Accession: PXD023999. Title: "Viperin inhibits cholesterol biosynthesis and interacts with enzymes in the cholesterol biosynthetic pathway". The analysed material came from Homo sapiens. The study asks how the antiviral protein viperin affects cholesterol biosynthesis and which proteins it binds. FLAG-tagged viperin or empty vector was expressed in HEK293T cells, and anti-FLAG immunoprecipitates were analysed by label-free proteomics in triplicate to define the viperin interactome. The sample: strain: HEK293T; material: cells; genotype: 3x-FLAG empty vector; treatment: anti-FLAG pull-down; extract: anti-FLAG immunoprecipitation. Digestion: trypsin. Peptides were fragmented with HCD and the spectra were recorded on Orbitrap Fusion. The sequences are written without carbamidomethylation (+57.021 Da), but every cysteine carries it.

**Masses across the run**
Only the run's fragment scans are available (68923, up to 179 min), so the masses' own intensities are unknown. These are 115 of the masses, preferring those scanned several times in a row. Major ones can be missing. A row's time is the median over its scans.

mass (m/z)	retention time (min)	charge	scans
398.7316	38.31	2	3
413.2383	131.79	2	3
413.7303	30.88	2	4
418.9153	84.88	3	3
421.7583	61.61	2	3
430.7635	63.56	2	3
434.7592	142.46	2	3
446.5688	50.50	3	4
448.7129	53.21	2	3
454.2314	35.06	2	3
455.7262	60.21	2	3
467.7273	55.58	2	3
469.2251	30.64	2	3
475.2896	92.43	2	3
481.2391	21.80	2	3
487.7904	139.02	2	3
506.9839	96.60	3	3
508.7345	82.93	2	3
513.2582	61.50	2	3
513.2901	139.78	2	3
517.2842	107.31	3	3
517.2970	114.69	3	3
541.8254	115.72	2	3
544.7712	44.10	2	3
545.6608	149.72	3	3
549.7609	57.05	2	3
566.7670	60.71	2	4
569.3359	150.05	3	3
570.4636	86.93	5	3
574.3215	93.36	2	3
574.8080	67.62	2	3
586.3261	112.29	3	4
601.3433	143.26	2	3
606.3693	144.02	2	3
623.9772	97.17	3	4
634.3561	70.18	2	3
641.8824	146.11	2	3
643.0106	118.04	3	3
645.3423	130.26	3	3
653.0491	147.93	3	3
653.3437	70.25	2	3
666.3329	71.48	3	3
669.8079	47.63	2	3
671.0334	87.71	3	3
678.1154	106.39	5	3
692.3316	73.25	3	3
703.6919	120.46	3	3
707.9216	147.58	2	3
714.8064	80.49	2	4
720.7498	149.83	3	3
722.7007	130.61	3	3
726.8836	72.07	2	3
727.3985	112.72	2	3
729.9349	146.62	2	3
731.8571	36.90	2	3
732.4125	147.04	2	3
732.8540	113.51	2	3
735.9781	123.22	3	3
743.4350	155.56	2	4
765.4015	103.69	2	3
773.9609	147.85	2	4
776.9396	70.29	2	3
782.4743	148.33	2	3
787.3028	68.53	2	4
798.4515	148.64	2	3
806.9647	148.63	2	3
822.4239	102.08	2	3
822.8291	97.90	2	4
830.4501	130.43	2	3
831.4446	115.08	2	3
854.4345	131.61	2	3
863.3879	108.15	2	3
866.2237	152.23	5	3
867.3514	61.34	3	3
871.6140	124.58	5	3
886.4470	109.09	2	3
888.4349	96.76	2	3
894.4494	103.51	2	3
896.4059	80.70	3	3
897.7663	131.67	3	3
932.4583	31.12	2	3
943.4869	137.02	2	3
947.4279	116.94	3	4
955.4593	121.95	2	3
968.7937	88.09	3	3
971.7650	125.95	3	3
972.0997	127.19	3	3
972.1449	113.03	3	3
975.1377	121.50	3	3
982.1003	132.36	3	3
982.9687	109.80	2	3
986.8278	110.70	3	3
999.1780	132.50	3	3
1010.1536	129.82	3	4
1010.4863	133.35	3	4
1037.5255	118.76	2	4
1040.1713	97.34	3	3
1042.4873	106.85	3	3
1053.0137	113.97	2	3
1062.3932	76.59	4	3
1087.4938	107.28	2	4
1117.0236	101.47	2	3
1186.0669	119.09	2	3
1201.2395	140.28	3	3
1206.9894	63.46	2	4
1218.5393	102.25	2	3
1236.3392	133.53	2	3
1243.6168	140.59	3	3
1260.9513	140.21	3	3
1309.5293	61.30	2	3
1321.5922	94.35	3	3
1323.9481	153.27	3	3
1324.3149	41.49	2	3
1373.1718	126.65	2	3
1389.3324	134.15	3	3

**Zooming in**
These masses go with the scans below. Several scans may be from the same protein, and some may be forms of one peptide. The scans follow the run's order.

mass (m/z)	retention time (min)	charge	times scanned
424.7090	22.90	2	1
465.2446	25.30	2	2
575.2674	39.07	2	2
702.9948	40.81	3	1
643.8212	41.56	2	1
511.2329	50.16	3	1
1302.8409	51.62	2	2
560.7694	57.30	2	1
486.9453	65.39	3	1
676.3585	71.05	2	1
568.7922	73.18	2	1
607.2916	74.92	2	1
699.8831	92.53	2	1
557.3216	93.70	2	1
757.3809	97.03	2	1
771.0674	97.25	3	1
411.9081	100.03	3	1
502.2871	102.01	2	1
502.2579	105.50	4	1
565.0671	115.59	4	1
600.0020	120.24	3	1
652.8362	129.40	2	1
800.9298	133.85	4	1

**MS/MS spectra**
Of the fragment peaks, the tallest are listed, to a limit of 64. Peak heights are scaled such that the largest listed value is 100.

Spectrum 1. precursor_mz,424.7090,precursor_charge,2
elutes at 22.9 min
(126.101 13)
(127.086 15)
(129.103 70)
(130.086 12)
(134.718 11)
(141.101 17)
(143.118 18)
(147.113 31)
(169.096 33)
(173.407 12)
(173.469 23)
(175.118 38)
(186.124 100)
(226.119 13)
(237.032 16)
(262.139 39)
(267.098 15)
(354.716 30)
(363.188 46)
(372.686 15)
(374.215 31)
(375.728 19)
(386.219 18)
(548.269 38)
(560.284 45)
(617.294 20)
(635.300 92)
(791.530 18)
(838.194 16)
Plausible peptides:
1) NVSGQTDK - 98%
Source protein: Centrosomal protein of 170 kDa (CEP170, Q5SW79)
Annotation: y1-H2O 129.10 | y1-NH3 130.09 | y1 147.11 | a2 186.12 | y2 262.14 | y3 363.19 | y5 548.27 | y6-H2O 617.29 | y6 635.30

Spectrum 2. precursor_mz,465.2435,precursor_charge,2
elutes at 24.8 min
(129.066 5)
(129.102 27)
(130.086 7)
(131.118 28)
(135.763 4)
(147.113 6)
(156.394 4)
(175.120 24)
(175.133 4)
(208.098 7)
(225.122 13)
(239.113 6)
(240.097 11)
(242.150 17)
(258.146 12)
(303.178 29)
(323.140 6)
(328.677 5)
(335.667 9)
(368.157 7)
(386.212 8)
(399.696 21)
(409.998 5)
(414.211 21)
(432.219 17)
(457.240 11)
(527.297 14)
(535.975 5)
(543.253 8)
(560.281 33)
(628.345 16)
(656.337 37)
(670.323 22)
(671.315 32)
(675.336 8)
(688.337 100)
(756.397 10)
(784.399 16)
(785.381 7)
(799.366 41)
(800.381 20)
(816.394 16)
Plausible peptides:
1) LQQQEQR - 99%
Source protein: Centrosomal protein of 170 kDa (CEP170, Q5SW79)
Annotation: y1 175.12 | b2-NH3 225.12 | b2 242.15 | y2 303.18 | y5-H2O++ 335.67 | y6-H2O++ 399.70 | y3-H2O 414.21 | y3 432.22 | y4-NH3 543.25 | y4 560.28 | y5-H2O 670.32 | y5-NH3 671.32 | y5 688.34 | y6-NH3 799.37 | y6 816.39

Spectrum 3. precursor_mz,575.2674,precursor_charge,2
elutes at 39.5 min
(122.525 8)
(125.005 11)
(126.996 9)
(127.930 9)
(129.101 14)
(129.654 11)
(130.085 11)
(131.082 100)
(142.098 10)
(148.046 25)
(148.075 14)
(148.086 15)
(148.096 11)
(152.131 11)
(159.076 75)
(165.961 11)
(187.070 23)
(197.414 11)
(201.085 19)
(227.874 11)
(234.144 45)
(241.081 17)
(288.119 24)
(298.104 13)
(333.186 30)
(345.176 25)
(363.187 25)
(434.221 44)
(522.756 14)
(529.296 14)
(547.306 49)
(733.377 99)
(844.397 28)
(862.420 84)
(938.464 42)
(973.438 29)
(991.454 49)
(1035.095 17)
Plausible peptides:
1) SAEEGELAESK - 99%
Source protein: 182 kDa tankyrase-1-binding protein (TNKS1BP1, Q9C0C2)
Annotation: y1-H2O 129.10 | y1-NH3 130.09 | a2 131.08 | b2 159.08 | internal-EG 187.07 | internal-AE 201.09 | y2 234.14 | b3 288.12 | y3-H2O 345.18 | y3 363.19 | y4 434.22 | y5-H2O 529.30 | y5 547.31 | y7 733.38 | y8-H2O 844.40 | y8 862.42 | y9-H2O 973.44 | y9 991.45

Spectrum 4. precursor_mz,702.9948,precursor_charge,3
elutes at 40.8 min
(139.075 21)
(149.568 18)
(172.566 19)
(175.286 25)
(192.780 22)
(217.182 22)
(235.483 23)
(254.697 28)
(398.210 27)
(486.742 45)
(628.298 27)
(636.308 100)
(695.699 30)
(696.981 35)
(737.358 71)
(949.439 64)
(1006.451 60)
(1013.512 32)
Plausible peptides:
1) LREDNKTDEGPDTPSYNR - 90%
Source protein: Centrosomal protein of 170 kDa (CEP170, Q5SW79)
Annotation: b8++ 486.74 | b5 628.30 | y5 636.31 | p-H2O+++ 696.98 | y6 737.36 | y8 949.44 | y9 1006.45

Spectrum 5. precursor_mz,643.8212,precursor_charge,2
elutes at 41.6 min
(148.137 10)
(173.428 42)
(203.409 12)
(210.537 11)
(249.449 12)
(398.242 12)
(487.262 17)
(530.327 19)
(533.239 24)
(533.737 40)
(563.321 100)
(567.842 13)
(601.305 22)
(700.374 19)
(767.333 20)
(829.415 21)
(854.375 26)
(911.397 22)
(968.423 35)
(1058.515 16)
Plausible peptides:
1) VETQEVNPGASR - 90%
Source protein: Uncharacterized protein KIAA1671 (KIAA1671, Q9BY89)
Annotation: y5 487.26 | y6 601.31 | y7 700.37 | y8 829.42 | y10 1058.52

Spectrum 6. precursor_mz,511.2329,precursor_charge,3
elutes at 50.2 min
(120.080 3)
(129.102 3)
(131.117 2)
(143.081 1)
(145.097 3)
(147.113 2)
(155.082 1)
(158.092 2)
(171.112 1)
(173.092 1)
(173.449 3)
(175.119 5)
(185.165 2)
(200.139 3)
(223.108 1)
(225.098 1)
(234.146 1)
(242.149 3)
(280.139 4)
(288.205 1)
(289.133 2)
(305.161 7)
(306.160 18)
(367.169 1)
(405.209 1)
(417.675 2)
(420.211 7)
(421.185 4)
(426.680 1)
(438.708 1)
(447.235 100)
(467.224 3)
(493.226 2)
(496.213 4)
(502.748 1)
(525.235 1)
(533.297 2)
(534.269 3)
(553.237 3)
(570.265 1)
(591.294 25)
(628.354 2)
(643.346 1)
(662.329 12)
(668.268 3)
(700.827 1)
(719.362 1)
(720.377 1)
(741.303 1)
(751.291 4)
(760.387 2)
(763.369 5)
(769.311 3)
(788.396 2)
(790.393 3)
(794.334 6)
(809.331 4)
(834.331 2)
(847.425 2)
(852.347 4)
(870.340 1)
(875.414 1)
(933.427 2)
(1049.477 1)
Plausible peptides: unidentified

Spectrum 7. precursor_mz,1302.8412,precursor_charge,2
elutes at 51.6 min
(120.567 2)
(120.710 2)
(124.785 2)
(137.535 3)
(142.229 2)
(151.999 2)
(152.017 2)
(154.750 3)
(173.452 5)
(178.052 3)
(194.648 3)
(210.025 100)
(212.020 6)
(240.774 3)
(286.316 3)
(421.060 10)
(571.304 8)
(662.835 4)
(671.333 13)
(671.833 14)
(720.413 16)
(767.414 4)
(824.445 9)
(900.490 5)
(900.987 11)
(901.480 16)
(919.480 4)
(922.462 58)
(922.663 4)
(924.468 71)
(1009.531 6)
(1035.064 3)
Plausible peptides: unknown

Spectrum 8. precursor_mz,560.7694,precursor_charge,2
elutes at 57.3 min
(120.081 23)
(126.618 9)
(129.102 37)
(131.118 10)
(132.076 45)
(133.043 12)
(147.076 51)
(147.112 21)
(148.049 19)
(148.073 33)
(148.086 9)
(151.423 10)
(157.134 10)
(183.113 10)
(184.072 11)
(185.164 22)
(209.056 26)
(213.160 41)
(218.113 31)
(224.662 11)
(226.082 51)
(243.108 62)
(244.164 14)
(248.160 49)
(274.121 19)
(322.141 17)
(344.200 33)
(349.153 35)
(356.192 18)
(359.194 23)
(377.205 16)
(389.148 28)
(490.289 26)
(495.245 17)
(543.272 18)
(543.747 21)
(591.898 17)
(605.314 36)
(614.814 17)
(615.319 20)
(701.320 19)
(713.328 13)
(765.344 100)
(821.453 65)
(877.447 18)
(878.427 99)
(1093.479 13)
Plausible peptides:
1) NQLCDLETK - 99%
Source protein: DNA (cytosine-5)-methyltransferase 1 (DNMT1, P26358)
Annotation: y1-H2O 129.10 | imm(C(cam)) 133.04 | y1 147.11 | b2-NH3 226.08 | b2 243.11 | y2 248.16 | b3 356.19 | y3-H2O 359.19 | y3 377.21 | internal-LCD 389.15 | y4 490.29 | y5 605.31 | y6 765.34 | y7 878.43

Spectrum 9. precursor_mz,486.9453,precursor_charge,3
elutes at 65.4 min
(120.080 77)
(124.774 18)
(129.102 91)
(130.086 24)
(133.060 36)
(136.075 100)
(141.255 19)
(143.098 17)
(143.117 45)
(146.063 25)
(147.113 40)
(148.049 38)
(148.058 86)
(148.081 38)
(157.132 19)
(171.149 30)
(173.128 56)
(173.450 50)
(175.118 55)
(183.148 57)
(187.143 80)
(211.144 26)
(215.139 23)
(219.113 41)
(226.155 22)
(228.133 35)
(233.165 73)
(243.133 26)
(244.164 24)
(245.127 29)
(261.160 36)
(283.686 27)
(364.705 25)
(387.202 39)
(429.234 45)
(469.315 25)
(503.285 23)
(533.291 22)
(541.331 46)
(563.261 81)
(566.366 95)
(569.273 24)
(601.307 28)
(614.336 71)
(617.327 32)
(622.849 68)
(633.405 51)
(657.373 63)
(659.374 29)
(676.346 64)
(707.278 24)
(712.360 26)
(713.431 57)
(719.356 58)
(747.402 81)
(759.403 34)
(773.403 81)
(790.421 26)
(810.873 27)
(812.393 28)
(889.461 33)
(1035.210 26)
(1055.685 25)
Plausible peptides: no reliable match

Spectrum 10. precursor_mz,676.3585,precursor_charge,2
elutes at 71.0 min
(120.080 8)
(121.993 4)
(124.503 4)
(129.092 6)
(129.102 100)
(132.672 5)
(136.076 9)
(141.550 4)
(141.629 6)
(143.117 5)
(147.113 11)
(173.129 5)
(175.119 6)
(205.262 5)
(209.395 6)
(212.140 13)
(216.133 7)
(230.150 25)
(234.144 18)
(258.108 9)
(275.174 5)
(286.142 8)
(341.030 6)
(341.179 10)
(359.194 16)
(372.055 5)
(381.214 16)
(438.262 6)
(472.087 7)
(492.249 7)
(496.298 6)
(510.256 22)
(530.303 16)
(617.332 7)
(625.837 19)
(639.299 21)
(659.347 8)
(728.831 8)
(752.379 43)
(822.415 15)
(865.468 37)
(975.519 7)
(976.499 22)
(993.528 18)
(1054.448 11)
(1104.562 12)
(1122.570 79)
Plausible peptides:
1) TKEQILEEFSK - 99%
Source protein: Heterogeneous nuclear ribonucleoprotein Q (SYNCRIP, O60506)
Annotation: imm(F) 120.08 | y1-H2O 129.10 | y1 147.11 | b2-H2O 212.14 | y2-H2O 216.13 | b2 230.15 | y2 234.14 | internal-EQ 258.11 | b3-H2O 341.18 | b3 359.19 | y3 381.21 | y4-H2O 492.25 | y4 510.26 | y10++ 625.84 | y5 639.30 | y6 752.38 | y7 865.47 | y8-H2O 975.52 | y8-NH3 976.50 | y8 993.53 | y9-H2O 1104.56 | y9 1122.57

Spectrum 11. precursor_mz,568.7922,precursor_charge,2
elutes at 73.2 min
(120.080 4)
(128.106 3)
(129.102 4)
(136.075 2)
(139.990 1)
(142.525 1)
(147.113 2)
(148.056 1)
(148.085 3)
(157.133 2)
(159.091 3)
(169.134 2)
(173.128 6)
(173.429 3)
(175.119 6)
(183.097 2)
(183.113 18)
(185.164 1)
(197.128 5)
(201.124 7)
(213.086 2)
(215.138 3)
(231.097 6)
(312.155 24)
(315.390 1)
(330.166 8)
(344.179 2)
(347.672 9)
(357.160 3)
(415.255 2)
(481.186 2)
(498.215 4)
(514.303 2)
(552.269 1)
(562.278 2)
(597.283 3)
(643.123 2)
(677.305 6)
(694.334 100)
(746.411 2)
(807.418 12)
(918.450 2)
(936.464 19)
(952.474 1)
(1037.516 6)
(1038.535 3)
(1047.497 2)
Plausible peptides:
1) VTEIPVCYR - 99%
Source protein: Leucine-rich repeat and calponin homology domain-containing protein 2 (LRCH2, Q5VUJ6)
Annotation: imm(Y) 136.08 | internal-PV-CO 169.13 | a2 173.13 | y1 175.12 | b2-H2O 183.11 | internal-PV 197.13 | b2 201.12 | internal-TE-H2O 213.09 | internal-TE 231.10 | b3-H2O 312.16 | b3 330.17 | y5++ 347.67 | internal-PVC 357.16 | y3-NH3 481.19 | y3 498.22 | y4 597.28 | y5-NH3 677.31 | y5 694.33 | y6 807.42 | y7-H2O 918.45 | y7 936.46 | y8 1037.52

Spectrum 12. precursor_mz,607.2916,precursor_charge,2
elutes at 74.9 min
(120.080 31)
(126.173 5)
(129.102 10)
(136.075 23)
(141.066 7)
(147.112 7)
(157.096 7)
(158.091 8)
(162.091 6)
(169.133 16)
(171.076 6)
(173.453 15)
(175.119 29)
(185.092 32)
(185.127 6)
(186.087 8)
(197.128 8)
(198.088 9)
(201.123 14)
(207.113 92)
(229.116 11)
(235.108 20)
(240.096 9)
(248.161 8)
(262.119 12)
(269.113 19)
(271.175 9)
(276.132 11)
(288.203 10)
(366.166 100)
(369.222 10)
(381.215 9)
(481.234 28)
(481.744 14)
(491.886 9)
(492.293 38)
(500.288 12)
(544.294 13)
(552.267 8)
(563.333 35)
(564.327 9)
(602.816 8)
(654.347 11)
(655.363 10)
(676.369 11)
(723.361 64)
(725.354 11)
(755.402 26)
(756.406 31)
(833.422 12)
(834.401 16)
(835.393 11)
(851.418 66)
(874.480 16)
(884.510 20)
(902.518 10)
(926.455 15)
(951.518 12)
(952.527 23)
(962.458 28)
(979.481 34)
Plausible peptides:
1) SFQQCAGFIR - 99%
Source protein: S1 RNA-binding domain-containing protein 1 (SRBD1, Q8N5C6)
Annotation: imm(F) 120.08 | y1-NH3 158.09 | y1 175.12 | a2 207.11 | b2 235.11 | y2-NH3 271.18 | internal-FQ 276.13 | y2 288.20 | y4 492.29 | y5 563.33 | y6 723.36 | y7-NH3 834.40 | y7 851.42 | y8-NH3 962.46 | y8 979.48

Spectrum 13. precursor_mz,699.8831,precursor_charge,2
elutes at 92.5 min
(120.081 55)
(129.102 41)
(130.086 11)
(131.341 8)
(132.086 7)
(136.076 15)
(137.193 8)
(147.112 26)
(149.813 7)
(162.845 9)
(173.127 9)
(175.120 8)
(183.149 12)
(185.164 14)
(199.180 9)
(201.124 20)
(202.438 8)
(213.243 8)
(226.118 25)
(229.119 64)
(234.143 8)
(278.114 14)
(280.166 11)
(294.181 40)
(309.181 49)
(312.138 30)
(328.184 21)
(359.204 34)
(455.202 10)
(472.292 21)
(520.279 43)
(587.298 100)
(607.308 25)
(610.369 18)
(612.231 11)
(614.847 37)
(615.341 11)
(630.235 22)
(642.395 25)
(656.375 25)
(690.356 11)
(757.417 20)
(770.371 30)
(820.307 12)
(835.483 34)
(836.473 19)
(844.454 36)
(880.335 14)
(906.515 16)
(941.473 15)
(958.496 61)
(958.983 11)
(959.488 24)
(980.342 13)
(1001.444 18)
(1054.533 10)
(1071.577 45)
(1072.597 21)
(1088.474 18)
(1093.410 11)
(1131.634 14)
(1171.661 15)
Plausible peptides:
1) VEVLNSDAVLPSR - 99%
Source protein: Lethal(3)malignant brain tumor-like protein 2 (L3MBTL2, Q969R5)
Annotation: y1 175.12 | a2 201.12 | b2 229.12 | b3 328.18 | y3 359.20 | y4 472.29 | y6 642.40 | y7 757.42 | y8 844.45 | y9-NH3 941.47 | y9 958.50 | y10 1071.58

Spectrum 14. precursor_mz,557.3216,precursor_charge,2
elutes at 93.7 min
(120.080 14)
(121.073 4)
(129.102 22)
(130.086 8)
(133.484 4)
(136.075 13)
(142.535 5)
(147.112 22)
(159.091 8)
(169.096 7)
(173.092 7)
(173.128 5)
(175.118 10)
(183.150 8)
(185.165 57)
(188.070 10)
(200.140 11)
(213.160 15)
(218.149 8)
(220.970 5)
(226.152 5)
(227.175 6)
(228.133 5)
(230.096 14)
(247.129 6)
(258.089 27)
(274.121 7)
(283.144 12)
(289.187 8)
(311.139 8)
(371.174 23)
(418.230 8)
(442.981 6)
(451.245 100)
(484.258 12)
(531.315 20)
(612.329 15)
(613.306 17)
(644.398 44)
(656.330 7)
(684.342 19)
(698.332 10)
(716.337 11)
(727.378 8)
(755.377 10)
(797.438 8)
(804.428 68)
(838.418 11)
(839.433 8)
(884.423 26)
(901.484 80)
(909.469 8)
Plausible peptides:
1) LVPCILEAAK - 99%
Source protein: Protein SAAL1 (SAAL1, Q96ER3)
Annotation: y1-H2O 129.10 | y1-NH3 130.09 | y1 147.11 | a2 185.17 | y2-H2O 200.14 | b2 213.16 | y2 218.15 | internal-IL 227.18 | internal-PC-CO 230.10 | internal-PC 258.09 | internal-CI 274.12 | y3 289.19 | internal-PCI 371.17 | y4 418.23 | y8++ 451.25 | internal-PCIL 484.26 | y5 531.32 | internal-PCILE 613.31 | y6 644.40 | internal-PCILEA 684.34 | y7 804.43 | y8 901.48

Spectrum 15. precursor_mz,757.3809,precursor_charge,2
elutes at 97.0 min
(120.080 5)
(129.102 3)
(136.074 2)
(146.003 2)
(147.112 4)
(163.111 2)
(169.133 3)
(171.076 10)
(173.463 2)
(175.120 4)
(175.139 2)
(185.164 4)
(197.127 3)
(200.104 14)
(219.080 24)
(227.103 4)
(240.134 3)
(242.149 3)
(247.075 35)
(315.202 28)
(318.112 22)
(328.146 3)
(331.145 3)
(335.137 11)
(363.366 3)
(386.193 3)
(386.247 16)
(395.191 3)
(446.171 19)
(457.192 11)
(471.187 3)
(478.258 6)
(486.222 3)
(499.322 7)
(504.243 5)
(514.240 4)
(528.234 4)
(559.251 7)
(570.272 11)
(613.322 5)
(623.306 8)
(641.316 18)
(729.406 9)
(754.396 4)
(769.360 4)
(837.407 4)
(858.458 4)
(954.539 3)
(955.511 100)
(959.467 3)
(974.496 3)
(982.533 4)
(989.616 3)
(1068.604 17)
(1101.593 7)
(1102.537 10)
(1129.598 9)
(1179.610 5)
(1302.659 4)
Plausible peptides:
1) DMAQLPETEIAPAK - 99%
Source protein: Microtubule-associated protein 4 (MAP4, P27816)
Annotation: y1-H2O 129.10 | y1 147.11 | internal-AQ 200.10 | a2 219.08 | internal-PE 227.10 | internal-APA 240.13 | internal-QL 242.15 | b2 247.08 | y3 315.20 | b3 318.11 | internal-MAQ 331.15 | b4 446.17 | internal-PETE 457.19 | y9++ 478.26 | y5 499.32 | b5 559.25 | internal-PETEIA 641.32 | y7 729.41 | y8 858.46 | y9 955.51 | y10 1068.60 | y11-NH3 1179.61

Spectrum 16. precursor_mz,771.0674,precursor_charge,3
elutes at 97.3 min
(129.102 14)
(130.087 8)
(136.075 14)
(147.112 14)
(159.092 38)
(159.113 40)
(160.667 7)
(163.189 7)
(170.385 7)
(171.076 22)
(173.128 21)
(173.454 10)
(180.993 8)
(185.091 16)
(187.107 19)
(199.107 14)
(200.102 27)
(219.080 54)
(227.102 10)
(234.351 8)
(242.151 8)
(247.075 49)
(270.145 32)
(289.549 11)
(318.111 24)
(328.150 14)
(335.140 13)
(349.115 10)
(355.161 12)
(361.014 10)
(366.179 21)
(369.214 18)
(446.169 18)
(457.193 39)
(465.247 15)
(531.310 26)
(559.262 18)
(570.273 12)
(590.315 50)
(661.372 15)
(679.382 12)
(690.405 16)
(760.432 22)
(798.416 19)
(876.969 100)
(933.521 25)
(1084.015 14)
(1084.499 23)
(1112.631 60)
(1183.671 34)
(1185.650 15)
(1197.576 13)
Against scan 15, the neutral mass is about 797.43 Da heavier. The peaks in common include scan 15's b2, b3, b4, b5 and y1. Shifted by that mass, divided by the ion's charge: scan 15's y3 to 1112.63 (y11 here), y9++ to 876.97 (y17++ here).
Plausible peptides:
1) DMAQLPETEIAPAKDVAPSTVK - 90%
Source protein: Microtubule-associated protein 4 (MAP4, P27816)
Annotation: y1-H2O 129.10 | y1-NH3 130.09 | y1 147.11 | a2 219.08 | b2 247.08 | b3 318.11 | internal-PET 328.15 | b4 446.17 | internal-PETE 457.19 | y5 531.31 | b5 559.26 | internal-PETEI 570.27 | y17++ 876.97 | y18++ 933.52 | y11 1112.63 | y12 1183.67

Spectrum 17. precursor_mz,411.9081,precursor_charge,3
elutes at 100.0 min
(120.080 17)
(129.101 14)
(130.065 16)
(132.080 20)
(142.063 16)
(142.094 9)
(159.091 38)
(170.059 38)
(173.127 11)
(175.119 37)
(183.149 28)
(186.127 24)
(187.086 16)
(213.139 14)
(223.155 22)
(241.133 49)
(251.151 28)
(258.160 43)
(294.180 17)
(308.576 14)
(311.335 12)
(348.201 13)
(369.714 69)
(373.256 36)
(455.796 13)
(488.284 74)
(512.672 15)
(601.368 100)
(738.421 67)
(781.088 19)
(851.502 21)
Plausible peptides:
1) WVPLHLDVVR - 99%
Source protein: La-related protein 1B (LARP1B, Q659C4)
Annotation: imm(W) 159.09 | y1 175.12 | internal-LH-CO 223.16 | internal-LH 251.15 | a2 258.16 | internal-PLH 348.20 | y6++ 369.71 | y3 373.26 | y4 488.28 | y5 601.37 | y6 738.42 | y7 851.50

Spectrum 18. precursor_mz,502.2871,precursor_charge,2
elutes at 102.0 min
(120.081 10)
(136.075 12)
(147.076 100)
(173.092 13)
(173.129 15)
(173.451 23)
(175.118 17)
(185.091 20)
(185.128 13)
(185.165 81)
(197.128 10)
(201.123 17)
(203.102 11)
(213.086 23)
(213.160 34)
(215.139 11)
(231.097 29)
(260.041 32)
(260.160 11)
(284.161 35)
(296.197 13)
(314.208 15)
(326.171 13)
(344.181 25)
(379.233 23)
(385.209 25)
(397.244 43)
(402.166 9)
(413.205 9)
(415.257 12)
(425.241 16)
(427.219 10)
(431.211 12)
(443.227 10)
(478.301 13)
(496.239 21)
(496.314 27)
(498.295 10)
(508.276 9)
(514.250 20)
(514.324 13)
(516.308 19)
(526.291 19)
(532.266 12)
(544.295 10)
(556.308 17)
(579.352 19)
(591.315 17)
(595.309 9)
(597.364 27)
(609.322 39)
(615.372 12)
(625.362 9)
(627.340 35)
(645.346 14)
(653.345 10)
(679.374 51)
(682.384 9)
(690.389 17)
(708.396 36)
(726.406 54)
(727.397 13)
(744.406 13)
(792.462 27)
Plausible peptides:
1) LVTTVTEIAG - 99%
Source protein: Adenylyl cyclase-associated protein 1 (CAP1, Q01518)
Annotation: y2 147.08 | a2 185.17 | b2 213.16 | y3 260.16 | b3-H2O 296.20 | b3 314.21 | internal-TEI-H2O 326.17 | internal-TEI 344.18 | b4-H2O 397.24 | b4 415.26 | internal-TVTE 431.21 | b5-H2O 496.31 | b5 514.32 | b6-H2O 597.36 | b6 615.37 | b7-H2O 726.41

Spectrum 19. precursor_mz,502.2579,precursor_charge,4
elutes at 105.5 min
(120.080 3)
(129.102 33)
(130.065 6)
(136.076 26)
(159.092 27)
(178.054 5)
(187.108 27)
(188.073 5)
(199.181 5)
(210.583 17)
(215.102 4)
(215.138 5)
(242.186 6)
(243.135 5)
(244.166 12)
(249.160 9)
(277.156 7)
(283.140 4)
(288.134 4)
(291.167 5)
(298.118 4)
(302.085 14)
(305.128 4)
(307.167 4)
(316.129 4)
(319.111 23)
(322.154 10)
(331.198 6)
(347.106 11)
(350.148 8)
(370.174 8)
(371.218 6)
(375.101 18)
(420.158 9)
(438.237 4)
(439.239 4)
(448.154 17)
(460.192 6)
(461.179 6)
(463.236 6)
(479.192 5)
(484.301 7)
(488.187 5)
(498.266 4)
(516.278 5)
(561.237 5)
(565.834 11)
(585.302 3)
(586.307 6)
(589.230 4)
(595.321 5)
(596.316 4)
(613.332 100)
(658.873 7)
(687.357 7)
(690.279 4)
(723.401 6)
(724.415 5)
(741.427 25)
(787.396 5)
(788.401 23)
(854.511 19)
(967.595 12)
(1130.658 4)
Plausible peptides:
1) KGAM(ox)EELEKALSSPGQPSK as its M+3 isotope - 60%
2) other - 40%
Source protein: Mothers against decapentaplegic homolog 5 (SMAD5, Q99717), if the peptide is right
Annotation: b3-H2O++ 120.08 | y1-H2O 129.10 | internal-PGQ 283.14 | y6++ 307.17 | y3 331.20 | internal-SPGQ 370.17 | y5-H2O 498.27 | y5 516.28 | y6-H2O 595.32 | y6 613.33 | y8 787.40 | y8 M+1 788.40

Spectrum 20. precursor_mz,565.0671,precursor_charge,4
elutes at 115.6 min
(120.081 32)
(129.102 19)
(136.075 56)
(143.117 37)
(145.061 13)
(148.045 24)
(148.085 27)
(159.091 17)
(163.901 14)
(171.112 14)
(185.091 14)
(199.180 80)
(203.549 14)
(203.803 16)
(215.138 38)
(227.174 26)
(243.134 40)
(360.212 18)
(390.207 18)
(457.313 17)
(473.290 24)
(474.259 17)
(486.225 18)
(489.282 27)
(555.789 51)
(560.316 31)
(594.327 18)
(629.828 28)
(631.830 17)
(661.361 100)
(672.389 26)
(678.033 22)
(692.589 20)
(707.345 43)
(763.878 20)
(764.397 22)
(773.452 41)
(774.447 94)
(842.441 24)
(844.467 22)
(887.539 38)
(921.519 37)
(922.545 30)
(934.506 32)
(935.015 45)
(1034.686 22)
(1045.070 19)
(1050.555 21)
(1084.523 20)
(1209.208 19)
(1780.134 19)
Plausible peptides:
1) LLYSVQRPLHEFITAVQSR - 99%
Source protein: Condensin-2 complex subunit G2 (NCAPG2, Q86XI2)
Annotation: imm(F) 120.08 | imm(Y) 136.08 | a2 199.18 | b2 227.17 | y3 390.21 | y4 489.28 | y5 560.32 | y15+++ 594.33 | y6 661.36 | y7 774.45 | y8 921.52 | y16++ 934.51 | y16++ M+1 935.02 | y9 1050.56

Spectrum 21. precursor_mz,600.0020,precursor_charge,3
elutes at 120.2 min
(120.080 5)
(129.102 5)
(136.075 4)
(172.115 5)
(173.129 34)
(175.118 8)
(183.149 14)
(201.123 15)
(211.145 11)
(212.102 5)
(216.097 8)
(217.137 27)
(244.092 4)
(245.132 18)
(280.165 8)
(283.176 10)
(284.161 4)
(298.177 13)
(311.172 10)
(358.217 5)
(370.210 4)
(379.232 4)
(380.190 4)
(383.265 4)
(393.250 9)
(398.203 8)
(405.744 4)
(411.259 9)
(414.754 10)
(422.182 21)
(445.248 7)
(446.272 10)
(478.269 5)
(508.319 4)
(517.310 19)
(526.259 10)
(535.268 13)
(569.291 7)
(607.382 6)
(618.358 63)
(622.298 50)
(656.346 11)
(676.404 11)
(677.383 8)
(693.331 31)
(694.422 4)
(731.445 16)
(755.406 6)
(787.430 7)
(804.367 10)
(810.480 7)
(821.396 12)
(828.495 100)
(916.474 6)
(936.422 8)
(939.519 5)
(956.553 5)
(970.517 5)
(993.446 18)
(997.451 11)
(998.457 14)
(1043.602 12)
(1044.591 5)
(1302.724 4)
Plausible peptides:
1) MLLSPGGVSQPLTASLAR - 99%
Source protein: Coiled-coil domain-containing protein 137 (CCDC137, Q6PK04)
Annotation: internal-LS-CO 173.13 | y1 175.12 | internal-PL-CO 183.15 | internal-LS 201.12 | internal-PL 211.15 | internal-PGG 212.10 | internal-SQ 216.10 | a2 217.14 | b2 245.13 | internal-LSP-H2O 280.17 | internal-LSP 298.18 | internal-PGGV 311.17 | b3 358.22 | internal-PGGVS 398.20 | y8-H2O++ 405.74 | internal-LLSP 411.26 | y8++ 414.75 | b4 445.25 | y4 446.27 | y5 517.31 | internal-PGGVSQ 526.26 | y6 618.36 | b7 656.35 | y14++ 677.38 | y7 731.45 | b8 755.41 | y8-H2O 810.48 | y8 828.50 | y9-NH3 939.52 | y9 956.55 | b10 970.52 | y10 1043.60

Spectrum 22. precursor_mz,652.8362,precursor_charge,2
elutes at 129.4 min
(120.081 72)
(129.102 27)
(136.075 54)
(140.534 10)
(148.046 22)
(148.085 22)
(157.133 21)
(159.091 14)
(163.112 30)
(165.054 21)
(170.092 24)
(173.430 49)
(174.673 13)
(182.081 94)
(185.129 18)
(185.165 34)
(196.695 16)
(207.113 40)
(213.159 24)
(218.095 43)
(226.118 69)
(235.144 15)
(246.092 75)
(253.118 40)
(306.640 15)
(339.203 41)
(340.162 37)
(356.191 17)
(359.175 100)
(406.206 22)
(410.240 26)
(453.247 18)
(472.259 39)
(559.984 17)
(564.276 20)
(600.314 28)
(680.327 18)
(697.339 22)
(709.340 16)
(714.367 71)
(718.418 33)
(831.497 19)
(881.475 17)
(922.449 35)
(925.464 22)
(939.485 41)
Plausible peptides:
1) NMLLQNPQLAY - 99%
Source protein: Cleavage stimulation factor subunit 2 (CSTF2, P33240) (or a close relative)
Annotation: imm(Y) 136.08 | internal-LA-CO 157.13 | y1 182.08 | internal-LA 185.13 | a2 218.10 | internal-PQ 226.12 | b2 246.09 | y2 253.12 | internal-PQL 339.20 | internal-QNP 340.16 | internal-LQN 356.19 | b3 359.18 | internal-PQLA 410.24 | internal-LQNP 453.25 | b4 472.26 | b5 600.31 | b6-NH3 697.34 | b6 714.37 | b8-NH3 922.45 | b8 939.49

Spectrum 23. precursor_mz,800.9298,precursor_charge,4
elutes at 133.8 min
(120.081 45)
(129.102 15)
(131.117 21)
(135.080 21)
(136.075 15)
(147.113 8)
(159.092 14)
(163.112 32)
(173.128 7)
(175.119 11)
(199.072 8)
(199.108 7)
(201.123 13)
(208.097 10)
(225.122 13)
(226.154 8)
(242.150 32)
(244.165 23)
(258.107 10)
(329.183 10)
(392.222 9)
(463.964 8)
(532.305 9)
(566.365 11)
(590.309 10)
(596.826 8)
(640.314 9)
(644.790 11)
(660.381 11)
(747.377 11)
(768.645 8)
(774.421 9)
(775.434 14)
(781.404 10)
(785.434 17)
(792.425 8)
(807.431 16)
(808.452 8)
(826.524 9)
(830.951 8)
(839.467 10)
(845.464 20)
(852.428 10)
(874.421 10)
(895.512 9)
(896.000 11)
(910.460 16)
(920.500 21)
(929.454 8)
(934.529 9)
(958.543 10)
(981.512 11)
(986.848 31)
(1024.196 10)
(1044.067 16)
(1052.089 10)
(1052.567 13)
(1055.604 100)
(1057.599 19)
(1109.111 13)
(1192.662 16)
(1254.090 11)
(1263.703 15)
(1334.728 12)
Plausible peptides:
1) LQSLFEEHLQGQLQ(deam)TLAAHPIANFPLQR - 50%
2) LQSLFEEHLQGQLQTLAAHPIANFPLQR as its M+1 isotope - 15%
3) LQSLFEEHLQ(deam)GQLQTLAAHPIANFPLQR - 10%
4) LQSLFEEHLQGQ(deam)LQTLAAHPIANFPLQR - 10%
5) other - 15%
Source protein: Nucleolar protein 9 (NOP9, Q86U38)
Annotation (best match): imm(F) 120.08 | internal-SL-CO 173.13 | y1 175.12 | internal-SL 201.12 | b2-NH3 225.12 | b2 242.15 | b3 329.18 | y10++ 596.83 | y5 660.38 | y6 774.42 | y21+++ 785.43 | y15-NH3++ 830.95 | y15++ 839.47 | y7 845.46 | y16++ 896.00 | y8 958.54 | y19-NH3++ 1044.07 | y19++ 1052.57 | y9 1055.60 | y20++ 1109.11 | y10 1192.66 | y11 1263.70 | y12 1334.73

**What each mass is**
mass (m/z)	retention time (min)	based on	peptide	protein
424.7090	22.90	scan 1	NVSGQTDK	CEP170
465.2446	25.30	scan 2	LQQQEQR	CEP170
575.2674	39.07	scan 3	SAEEGELAESK	TNKS1BP1
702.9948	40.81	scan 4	LREDNKTDEGPDTPSYNR	CEP170
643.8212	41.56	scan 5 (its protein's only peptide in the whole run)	VETQEVNPGASR	KIAA1671 (rests on one peptide)
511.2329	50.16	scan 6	not assigned	-
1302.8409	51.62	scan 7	not assigned	-
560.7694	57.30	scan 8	NQLCDLETK	DNMT1
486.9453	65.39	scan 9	not assigned	-
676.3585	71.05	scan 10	TKEQILEEFSK	SYNCRIP
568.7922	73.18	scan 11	VTEIPVCYR	LRCH2
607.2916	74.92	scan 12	SFQQCAGFIR	SRBD1
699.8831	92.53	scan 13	VEVLNSDAVLPSR	L3MBTL2
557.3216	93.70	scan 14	LVPCILEAAK	SAAL1
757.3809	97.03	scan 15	DMAQLPETEIAPAK	MAP4
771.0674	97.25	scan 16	DMAQLPETEIAPAKDVAPSTVK	MAP4
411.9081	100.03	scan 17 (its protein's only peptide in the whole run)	WVPLHLDVVR	LARP1B (rests on one peptide)
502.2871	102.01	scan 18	LVTTVTEIAG	CAP1
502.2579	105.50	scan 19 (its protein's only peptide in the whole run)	KGAM(ox)EELEKALSSPGQPSK as its M+3 isotope (uncertain)	SMAD5, if the peptide is right (rests on one peptide)
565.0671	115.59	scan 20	LLYSVQRPLHEFITAVQSR	NCAPG2
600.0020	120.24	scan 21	MLLSPGGVSQPLTASLAR	CCDC137
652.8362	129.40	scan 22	NMLLQNPQLAY	CSTF2 (or a close relative)
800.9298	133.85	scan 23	LQSLFEEHLQGQLQ(deam)TLAAHPIANFPLQR (modification uncertain)	NOP9

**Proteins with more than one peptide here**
- Scans 1, 2 and 4: 3 peptides of Centrosomal protein of 170 kDa (CEP170, Q5SW79). These scans cover residues 748-754, 768-775 and 908-925 of its 1584 residues.
- Scans 15 and 16: 2 peptides of Microtubule-associated protein 4 (MAP4, P27816). These scans cover residues 477-498 of its 1152 residues.